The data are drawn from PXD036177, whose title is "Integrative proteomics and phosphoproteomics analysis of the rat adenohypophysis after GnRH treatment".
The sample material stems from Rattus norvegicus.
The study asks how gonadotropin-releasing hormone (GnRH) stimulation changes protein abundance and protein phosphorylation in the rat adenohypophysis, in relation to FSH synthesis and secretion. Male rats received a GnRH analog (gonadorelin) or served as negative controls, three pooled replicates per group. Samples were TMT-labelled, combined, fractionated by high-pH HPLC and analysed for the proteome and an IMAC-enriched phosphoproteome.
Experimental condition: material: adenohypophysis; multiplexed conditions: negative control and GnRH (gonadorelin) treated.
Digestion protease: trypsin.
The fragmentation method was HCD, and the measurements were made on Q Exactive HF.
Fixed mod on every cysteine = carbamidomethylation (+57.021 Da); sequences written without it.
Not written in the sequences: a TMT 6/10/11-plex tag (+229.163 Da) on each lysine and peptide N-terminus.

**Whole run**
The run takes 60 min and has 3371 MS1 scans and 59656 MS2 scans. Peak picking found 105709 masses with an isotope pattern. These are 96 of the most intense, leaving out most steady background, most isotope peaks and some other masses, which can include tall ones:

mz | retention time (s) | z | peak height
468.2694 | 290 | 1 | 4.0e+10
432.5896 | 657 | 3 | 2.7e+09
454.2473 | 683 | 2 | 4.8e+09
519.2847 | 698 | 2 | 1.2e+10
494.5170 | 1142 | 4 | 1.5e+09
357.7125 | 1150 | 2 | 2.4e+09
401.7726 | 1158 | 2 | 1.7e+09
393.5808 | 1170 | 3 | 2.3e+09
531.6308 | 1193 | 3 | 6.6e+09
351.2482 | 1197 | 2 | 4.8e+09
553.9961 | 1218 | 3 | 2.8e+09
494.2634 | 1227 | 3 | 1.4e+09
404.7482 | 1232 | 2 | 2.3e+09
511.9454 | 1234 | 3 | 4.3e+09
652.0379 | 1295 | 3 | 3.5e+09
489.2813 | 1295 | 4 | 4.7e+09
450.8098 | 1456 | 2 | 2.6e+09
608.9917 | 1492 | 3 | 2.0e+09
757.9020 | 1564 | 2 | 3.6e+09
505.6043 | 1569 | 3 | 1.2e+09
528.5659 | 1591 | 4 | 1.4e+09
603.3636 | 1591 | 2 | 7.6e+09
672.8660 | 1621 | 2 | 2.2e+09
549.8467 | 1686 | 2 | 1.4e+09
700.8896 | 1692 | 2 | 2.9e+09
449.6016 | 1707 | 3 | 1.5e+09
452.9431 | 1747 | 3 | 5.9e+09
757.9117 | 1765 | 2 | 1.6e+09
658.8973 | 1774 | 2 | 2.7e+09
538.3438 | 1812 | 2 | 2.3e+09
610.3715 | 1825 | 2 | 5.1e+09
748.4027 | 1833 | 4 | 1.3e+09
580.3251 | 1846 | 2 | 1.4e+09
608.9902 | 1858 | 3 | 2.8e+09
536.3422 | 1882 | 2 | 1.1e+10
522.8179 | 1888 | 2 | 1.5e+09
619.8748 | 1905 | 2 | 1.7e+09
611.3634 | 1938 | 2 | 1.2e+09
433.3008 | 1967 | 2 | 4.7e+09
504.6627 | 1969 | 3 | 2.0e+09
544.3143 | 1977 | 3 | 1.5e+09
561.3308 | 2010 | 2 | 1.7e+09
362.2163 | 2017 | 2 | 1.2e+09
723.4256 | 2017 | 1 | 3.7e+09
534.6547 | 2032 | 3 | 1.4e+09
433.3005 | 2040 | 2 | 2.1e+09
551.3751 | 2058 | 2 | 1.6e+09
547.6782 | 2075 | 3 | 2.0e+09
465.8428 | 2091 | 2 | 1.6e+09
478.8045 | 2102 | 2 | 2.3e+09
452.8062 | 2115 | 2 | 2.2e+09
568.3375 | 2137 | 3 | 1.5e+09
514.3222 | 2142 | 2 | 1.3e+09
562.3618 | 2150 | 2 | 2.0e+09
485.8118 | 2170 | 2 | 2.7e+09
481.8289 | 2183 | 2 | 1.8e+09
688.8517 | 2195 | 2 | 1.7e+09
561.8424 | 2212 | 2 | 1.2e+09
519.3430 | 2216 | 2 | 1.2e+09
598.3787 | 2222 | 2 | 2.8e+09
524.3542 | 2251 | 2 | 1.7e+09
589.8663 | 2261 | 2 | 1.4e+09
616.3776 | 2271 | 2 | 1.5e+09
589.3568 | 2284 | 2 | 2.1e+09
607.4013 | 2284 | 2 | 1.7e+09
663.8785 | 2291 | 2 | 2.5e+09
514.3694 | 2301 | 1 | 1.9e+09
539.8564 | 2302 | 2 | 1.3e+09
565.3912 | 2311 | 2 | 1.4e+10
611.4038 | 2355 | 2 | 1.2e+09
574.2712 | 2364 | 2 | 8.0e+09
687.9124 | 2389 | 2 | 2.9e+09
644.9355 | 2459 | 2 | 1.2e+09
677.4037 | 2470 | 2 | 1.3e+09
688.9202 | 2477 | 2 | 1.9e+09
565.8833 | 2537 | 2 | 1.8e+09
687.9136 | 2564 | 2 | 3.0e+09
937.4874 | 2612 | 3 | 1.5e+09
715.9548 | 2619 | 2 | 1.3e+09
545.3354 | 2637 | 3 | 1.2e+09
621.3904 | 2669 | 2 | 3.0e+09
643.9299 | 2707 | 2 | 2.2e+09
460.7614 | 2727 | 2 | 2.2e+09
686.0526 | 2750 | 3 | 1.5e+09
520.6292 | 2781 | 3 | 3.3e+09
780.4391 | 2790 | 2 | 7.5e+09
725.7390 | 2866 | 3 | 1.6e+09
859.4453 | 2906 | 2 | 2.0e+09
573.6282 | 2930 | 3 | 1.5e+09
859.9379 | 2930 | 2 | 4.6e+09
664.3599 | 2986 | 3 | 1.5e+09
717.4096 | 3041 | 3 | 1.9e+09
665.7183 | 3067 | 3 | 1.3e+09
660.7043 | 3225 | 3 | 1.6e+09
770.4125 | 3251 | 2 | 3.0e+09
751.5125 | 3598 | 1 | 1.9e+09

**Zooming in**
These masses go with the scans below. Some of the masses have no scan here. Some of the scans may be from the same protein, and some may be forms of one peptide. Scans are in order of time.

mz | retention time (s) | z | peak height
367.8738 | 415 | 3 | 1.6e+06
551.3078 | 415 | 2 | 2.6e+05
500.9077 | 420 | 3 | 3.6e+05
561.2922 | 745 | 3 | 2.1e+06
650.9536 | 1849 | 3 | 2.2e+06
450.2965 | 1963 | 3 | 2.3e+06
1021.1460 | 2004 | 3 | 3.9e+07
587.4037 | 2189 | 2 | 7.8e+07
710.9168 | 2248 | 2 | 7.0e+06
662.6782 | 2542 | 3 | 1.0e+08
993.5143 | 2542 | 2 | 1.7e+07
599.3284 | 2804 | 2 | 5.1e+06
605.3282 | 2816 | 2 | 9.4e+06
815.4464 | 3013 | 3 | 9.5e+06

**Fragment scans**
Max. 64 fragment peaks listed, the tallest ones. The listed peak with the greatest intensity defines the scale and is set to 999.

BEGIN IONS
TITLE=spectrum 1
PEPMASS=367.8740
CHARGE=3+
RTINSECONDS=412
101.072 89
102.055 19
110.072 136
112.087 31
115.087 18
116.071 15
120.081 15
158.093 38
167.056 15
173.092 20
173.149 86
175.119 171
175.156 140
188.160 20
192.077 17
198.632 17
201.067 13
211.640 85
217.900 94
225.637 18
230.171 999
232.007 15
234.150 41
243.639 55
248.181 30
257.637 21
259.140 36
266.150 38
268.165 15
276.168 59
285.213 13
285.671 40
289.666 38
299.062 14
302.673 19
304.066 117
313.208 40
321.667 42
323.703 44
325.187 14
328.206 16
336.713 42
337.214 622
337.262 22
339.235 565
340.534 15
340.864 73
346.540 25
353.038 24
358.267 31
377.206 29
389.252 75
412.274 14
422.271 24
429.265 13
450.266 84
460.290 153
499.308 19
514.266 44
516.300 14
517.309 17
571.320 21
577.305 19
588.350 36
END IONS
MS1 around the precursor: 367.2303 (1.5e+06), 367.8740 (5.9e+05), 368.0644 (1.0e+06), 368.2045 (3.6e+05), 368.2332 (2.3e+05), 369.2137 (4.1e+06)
Explained peaks: {"230.171": "whole tag", "175.119": "y1", "460.290": "y4", "110.072": "imm. H", "101.072": "imm. Q", "450.266": "b2-CH4SO", "389.252": "y3", "276.168": "y2", "514.266": "b2", "321.667": "b3^2+", "285.671": "y5-H2O^2+", "158.093": "y1-NH3", "588.350": "y5", "259.140": "y2-NH3", "112.087": "imm. R-NH3", "377.206": "b1", "346.540": "prec-CH4SO^3+", "571.320": "y5-NH3", "257.637": "b2^2+"}
ID: M[Oxidation]HQAITR, probability 0.99

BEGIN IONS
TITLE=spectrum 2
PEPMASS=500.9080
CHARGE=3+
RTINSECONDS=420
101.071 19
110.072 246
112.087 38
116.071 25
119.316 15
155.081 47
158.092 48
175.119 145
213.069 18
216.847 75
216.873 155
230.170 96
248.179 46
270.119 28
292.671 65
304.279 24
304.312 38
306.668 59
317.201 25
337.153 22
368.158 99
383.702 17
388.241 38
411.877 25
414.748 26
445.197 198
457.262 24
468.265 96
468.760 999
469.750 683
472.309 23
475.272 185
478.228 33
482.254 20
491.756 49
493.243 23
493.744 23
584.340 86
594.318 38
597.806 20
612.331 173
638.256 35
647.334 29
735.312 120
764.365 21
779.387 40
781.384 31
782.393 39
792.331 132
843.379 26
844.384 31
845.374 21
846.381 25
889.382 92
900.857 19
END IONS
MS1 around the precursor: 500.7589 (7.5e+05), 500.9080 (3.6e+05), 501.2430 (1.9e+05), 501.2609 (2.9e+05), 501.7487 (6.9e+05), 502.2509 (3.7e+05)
Explained peaks: {"110.072": "imm. H", "445.197": "y8^2+", "475.272": "b3", "612.331": "b4", "175.119": "y1", "792.331": "y7", "735.312": "y6", "368.158": "y6^2+", "230.170": "whole tag", "889.382": "y8", "584.340": "a4", "306.668": "b4^2+", "158.092": "y1-NH3", "388.241": "b2", "112.087": "imm. R-NH3", "594.318": "b4-H2O", "638.256": "y5", "478.228": "y4", "317.201": "b1", "457.262": "b3-H2O", "383.702": "b6^2+"}
ID: SASHPGPCSSER, probability 0.99

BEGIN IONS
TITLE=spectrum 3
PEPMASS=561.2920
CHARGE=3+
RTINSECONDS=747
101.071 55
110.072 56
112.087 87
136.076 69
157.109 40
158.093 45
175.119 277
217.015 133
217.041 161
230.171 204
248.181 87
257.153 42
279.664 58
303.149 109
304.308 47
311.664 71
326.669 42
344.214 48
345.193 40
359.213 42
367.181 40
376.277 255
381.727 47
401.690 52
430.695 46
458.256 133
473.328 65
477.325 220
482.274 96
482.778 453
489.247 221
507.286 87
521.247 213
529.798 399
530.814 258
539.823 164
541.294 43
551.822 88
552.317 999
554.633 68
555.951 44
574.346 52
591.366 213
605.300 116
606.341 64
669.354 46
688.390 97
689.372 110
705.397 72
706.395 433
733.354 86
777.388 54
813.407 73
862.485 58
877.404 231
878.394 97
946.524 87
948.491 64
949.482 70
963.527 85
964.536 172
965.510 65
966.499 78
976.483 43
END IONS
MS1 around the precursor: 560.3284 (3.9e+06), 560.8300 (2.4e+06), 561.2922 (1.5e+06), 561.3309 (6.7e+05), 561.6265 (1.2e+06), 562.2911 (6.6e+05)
Explained peaks: {"706.395": "y4", "376.277": "y1", "877.404": "b6", "230.171": "whole tag", "689.372": "y4-NH3", "688.390": "y4-H2O", "482.274": "y7^2+", "963.527": "y7", "101.071": "imm. Q", "541.294": "b3-H2O", "976.483": "b7", "345.193": "y4-NH3^2+"}
ID: QNSCASVSQDK, probability 0.30; else none of these, probability 0.70

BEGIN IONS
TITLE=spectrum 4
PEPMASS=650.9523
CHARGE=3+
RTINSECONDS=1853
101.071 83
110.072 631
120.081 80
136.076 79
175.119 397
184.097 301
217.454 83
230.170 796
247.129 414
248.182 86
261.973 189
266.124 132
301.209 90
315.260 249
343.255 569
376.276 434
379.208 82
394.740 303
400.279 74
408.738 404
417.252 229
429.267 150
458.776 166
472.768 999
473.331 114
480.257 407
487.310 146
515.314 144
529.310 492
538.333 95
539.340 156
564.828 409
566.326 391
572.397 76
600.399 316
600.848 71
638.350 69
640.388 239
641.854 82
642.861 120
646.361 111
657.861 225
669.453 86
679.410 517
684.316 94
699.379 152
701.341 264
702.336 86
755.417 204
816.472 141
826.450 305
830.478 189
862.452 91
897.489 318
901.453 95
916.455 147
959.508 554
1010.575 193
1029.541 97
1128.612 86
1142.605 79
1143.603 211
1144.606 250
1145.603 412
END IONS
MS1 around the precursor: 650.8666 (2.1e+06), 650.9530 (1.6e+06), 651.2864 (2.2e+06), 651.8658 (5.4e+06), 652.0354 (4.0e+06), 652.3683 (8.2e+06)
Explained peaks: no ion series assigned
ID: not identified

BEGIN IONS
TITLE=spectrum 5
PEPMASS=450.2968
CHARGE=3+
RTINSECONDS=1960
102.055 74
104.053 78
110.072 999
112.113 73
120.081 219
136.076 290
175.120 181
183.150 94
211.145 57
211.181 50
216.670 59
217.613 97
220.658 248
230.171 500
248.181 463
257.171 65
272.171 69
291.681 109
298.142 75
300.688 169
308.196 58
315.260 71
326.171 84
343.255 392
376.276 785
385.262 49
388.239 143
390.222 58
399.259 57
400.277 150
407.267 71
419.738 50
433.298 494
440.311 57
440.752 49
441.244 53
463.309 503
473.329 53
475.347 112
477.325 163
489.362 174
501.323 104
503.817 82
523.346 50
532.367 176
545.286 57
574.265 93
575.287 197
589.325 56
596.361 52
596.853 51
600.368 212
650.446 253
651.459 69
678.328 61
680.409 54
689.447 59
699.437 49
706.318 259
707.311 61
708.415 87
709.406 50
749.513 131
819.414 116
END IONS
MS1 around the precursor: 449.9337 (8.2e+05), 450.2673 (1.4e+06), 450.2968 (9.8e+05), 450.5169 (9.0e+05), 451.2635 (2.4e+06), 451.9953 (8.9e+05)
Explained peaks: {"110.072": "imm. H", "376.276": "y1", "463.309": "y2", "230.171": "whole tag", "343.255": "b1", "650.446": "b4", "600.368": "y3", "300.688": "y3^2+", "749.513": "b5", "291.681": "y3-H2O^2+", "503.817": "y7^2+", "315.260": "a1", "407.267": "int(PPLV)", "308.196": "int(PPL)", "440.311": "b2", "699.437": "y4"}
ID: IPPLVHSK, probability 0.99

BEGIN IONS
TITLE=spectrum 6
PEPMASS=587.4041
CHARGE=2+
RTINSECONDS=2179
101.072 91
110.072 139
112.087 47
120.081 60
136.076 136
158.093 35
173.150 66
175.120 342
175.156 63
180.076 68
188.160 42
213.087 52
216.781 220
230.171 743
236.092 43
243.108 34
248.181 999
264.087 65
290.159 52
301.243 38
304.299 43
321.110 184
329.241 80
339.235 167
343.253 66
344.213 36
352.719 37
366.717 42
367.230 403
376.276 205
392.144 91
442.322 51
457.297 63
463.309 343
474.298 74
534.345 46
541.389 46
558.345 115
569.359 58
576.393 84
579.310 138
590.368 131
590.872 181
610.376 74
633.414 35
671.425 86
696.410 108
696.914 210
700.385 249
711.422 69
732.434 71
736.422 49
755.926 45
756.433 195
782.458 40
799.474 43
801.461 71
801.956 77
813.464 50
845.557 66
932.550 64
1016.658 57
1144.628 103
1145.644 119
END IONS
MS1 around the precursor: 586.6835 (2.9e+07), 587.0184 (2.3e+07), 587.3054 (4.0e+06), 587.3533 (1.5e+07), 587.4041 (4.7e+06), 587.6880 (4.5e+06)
Explained peaks: {"230.171": "whole tag", "463.309": "y2", "376.276": "y1", "329.241": "b1", "845.557": "y6", "442.322": "b2", "534.345": "y3", "541.389": "b3", "301.243": "a1", "633.414": "y4"}
ID: VLVVASK, probability 0.80; else none of these, probability 0.20

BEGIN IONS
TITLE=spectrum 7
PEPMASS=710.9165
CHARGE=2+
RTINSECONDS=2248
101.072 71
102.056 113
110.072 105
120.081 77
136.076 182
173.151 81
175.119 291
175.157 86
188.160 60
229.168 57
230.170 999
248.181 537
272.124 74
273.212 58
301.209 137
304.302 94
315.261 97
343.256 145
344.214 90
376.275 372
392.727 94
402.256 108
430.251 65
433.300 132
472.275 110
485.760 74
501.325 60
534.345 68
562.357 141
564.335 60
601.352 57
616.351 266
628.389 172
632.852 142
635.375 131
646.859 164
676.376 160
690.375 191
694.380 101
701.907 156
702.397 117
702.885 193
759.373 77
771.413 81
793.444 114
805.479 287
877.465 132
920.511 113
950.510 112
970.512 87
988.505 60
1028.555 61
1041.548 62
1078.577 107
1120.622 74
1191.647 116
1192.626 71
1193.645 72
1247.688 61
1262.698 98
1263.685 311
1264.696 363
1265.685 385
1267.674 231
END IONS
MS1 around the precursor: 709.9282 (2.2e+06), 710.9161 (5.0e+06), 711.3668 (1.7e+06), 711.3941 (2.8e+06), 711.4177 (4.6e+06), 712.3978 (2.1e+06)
Explained peaks: {"230.170": "whole tag", "376.275": "y1", "628.389": "b4", "701.907": "prec-H2O^2+", "343.256": "b1", "702.397": "prec-NH3^2+", "793.444": "y5", "1078.577": "y8", "694.380": "y4", "315.261": "a1", "534.345": "y3"}
ID: LGLDVCSAK, probability 0.99

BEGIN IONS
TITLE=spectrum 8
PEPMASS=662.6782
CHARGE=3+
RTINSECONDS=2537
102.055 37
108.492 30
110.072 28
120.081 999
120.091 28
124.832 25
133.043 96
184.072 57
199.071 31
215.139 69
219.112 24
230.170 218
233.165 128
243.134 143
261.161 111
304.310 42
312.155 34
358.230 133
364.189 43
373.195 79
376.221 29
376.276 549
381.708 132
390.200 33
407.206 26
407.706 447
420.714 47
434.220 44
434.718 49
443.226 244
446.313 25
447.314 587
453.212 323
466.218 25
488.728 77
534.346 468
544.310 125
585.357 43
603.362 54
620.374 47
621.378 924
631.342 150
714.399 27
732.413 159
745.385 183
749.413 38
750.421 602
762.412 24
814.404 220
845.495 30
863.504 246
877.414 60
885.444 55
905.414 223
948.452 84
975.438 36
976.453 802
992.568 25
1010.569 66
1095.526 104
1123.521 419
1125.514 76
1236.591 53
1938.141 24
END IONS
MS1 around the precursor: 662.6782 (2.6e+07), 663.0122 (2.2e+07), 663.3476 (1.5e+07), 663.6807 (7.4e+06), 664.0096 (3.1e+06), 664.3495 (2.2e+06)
Explained peaks: {"120.081": "imm. F", "621.378": "y4", "976.453": "b6", "750.421": "y5", "447.314": "y2", "376.276": "y1", "534.346": "y3", "1123.521": "b7", "863.504": "y6", "905.414": "b5", "230.170": "whole tag", "745.385": "b4", "732.413": "y5-H2O", "631.342": "b3", "243.134": "int(LE)", "358.230": "b1", "233.165": "int(FL-CO)", "544.310": "b2", "261.161": "int(FL)", "1095.526": "a7", "133.043": "imm. C(cam)", "948.452": "a6", "215.139": "int(LE-CO)", "1010.569": "y7", "877.414": "a5", "603.362": "y4-H2O", "102.055": "imm. E", "390.200": "int(FLE)", "845.495": "y6-H2O", "992.568": "y7-H2O", "219.112": "int(AF)"}
ID: QWSNCAFLESSAK, probability 0.99

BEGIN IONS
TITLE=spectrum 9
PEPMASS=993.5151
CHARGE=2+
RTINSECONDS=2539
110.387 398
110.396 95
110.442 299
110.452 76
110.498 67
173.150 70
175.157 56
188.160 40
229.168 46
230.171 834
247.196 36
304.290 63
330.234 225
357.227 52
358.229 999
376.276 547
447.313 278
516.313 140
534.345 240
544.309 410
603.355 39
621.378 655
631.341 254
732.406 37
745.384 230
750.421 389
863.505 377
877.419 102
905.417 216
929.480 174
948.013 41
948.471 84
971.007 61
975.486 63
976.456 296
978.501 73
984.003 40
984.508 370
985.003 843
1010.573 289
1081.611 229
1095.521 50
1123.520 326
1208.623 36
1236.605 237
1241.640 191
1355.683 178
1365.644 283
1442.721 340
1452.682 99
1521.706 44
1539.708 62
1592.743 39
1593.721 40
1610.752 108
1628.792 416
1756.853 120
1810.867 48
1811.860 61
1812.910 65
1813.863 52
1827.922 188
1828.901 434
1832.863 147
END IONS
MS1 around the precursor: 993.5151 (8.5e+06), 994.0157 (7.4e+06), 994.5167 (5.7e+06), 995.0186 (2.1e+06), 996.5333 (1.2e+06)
Same neutral mass as scan 8, at another charge and at about the same time. The peaks in common include scan 8's b7, y1, y2, y3, y4, y5, y6 and y7.
Explained peaks: {"358.229": "b1", "985.003": "prec-NH3^2+", "230.171": "whole tag", "621.378": "y4", "376.276": "y1", "1628.792": "y12", "544.309": "b2", "750.421": "y5", "863.505": "y6", "984.508": "prec-H2O^2+", "1442.721": "y11", "1123.520": "b7", "976.456": "b6", "1010.573": "y7", "1365.644": "b9", "447.313": "y2", "631.341": "b3", "534.345": "y3", "1236.605": "b8", "745.384": "b4", "1081.611": "y8", "330.234": "a1", "905.417": "b5", "1241.640": "y9", "1355.683": "y10", "516.313": "a2", "1610.752": "b12", "877.419": "a5", "1452.682": "b10", "1539.708": "b11", "1095.521": "a7", "1521.706": "b11-H2O", "1593.721": "b12-NH3", "1592.743": "b12-H2O", "732.406": "y5-H2O"}
ID: QWSNCAFLESSAK, probability 0.99

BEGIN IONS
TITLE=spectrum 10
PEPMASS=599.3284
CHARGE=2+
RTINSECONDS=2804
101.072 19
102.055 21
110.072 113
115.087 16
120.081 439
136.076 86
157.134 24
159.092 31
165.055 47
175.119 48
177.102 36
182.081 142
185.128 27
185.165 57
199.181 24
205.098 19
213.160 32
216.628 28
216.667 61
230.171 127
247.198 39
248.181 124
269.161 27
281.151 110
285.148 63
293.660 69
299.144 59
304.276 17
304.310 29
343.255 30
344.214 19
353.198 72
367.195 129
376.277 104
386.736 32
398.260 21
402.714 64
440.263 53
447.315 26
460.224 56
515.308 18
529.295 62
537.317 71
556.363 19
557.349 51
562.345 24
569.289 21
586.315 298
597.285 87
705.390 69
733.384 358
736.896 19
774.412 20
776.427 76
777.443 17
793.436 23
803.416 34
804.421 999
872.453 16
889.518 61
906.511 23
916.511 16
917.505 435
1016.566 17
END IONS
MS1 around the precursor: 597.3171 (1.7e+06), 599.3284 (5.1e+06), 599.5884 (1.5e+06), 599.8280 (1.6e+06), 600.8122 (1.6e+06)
Explained peaks: {"804.421": "b6", "120.081": "imm. F", "917.505": "b7", "733.384": "b5", "586.315": "b4", "182.081": "y1", "230.171": "whole tag", "281.151": "y2", "136.076": "imm. Y", "776.427": "a6", "705.390": "a5", "529.295": "b3", "185.165": "int(LV-CO)", "177.102": "int(GF-CO)", "213.160": "int(LV)", "185.128": "int(AL)", "157.134": "int(AL-CO)", "569.289": "b4-NH3", "205.098": "int(GF)", "344.214": "b1", "101.072": "imm. Q", "1016.566": "b8"}
ID: NGQGFALVY, probability 0.99

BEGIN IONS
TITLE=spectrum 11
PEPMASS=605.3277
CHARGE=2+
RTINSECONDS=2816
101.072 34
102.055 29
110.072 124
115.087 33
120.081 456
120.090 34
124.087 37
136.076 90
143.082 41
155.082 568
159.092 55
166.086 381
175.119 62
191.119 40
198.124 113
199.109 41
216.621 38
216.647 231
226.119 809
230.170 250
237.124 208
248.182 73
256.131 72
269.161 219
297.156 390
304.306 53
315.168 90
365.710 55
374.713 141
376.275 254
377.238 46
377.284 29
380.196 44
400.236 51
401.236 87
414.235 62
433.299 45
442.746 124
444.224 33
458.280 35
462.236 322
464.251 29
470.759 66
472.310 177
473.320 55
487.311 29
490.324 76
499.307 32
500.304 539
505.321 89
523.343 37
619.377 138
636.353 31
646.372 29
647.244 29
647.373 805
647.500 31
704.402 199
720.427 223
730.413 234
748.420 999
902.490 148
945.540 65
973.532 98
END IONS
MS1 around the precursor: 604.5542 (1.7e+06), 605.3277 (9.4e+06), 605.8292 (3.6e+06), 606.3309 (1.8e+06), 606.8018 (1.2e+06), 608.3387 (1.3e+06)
Explained peaks: {"748.420": "b6", "226.119": "int(PGA)", "647.373": "b5", "155.082": "int(PG)", "500.304": "b4", "120.081": "imm. F", "297.156": "int(PGAA)", "166.086": "y1", "462.236": "y5", "230.170": "whole tag", "730.413": "b6-H2O", "720.427": "a6", "237.124": "y2", "472.310": "a4", "902.490": "b8", "619.377": "a5", "973.532": "b9", "401.236": "b3", "256.131": "int(TPG)", "945.540": "a9", "199.109": "int(TP)", "143.082": "int(AA)", "115.087": "int(AA-CO)"}
ID: GGGVFTPGAAF, probability 0.99

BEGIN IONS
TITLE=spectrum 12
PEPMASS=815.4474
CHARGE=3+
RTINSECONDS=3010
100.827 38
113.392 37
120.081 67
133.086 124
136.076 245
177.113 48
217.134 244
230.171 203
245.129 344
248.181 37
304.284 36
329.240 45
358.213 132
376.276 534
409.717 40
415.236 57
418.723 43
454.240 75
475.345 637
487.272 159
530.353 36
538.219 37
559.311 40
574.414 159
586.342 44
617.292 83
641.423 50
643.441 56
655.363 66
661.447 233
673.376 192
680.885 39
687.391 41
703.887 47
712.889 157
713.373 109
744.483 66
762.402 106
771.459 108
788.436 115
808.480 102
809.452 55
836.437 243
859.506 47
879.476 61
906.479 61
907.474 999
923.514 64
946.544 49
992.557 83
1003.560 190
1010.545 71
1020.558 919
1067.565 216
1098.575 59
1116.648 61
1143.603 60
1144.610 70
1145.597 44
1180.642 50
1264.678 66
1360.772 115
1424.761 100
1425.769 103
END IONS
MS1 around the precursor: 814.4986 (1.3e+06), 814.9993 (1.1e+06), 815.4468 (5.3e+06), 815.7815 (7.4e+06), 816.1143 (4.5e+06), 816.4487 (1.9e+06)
Explained peaks: {"907.474": "b6", "1020.558": "b7", "475.345": "y2", "376.276": "y1", "245.129": "int(PF)", "136.076": "imm. Y", "217.134": "int(PF-CO)", "836.437": "b5", "661.447": "y4", "1067.565": "y8", "230.171": "whole tag", "673.376": "b4", "1003.560": "y8-CH4SO", "574.414": "y3", "712.889": "y11^2+", "358.213": "int(IPF)", "1360.772": "y11-CH4SO", "1425.769": "y11 isotope", "808.480": "y5", "1424.761": "y11", "992.557": "a7", "617.292": "int(PFLGSD)", "1010.545": "y7", "120.081": "imm. F", "655.363": "b4-H2O", "1264.678": "b9", "744.483": "y5-CH4SO", "923.514": "y6", "1116.648": "y9-CH4SO", "906.479": "y6-NH3", "879.476": "a6", "415.236": "int(PFLG)", "643.441": "y4-H2O", "1180.642": "y9", "946.544": "y7-CH4SO", "703.887": "y11-H2O^2+", "859.506": "y6-CH4SO", "586.342": "b3", "680.885": "y11-CH4SO^2+"}
ID: ELNSYAIPFLGSDM[Oxidation]SVVK, probability 0.99

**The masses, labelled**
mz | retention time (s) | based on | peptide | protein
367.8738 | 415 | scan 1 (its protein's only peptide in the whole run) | M[Oxidation]HQAITR | Ighmbp2 (rests on one peptide)
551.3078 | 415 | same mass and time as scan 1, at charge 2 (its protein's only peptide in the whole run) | M[Oxidation]HQAITR | Ighmbp2 (rests on one peptide)
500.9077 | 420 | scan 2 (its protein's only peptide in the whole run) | SASHPGPCSSER | Plekha3 (rests on one peptide)
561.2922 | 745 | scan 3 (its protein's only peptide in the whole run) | QNSCASVSQDK (only a guess) | Immunoreceptor NKR-P1A (B5U215), if the peptide is right (rests on one peptide)
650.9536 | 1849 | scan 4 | unlabelled | -
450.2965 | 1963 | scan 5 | IPPLVHSK | Cep170
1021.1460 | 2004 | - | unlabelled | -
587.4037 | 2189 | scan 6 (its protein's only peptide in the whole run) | VLVVASK (uncertain) | Hip1, if the peptide is right (rests on one peptide)
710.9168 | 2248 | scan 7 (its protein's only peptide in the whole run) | LGLDVCSAK | L3hypdh (rests on one peptide)
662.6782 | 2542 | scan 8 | QWSNCAFLESSAK | Rap1b
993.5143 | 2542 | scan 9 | QWSNCAFLESSAK | Rap1b
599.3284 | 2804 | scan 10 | NGQGFALVY | Rap1b (or a close relative)
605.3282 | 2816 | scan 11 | GGGVFTPGAAF | Sccpdh
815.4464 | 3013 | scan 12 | ELNSYAIPFLGSDM[Oxidation]SVVK | Sccpdh

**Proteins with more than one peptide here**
- Scans 8, 9 and 10: 2 peptides of Ras-related protein Rap-1b (Rap1b, Q62636). These scans cover residues 74-82 and 137-149 of its 184 residues. 1 of the peptides could also come from a close relative.
- Scans 11 and 12: 2 peptides of Saccharopine dehydrogenase-like oxidoreductase (Sccpdh, Q6AY30). These scans cover residues 240-257 and 395-405 of its 429 residues.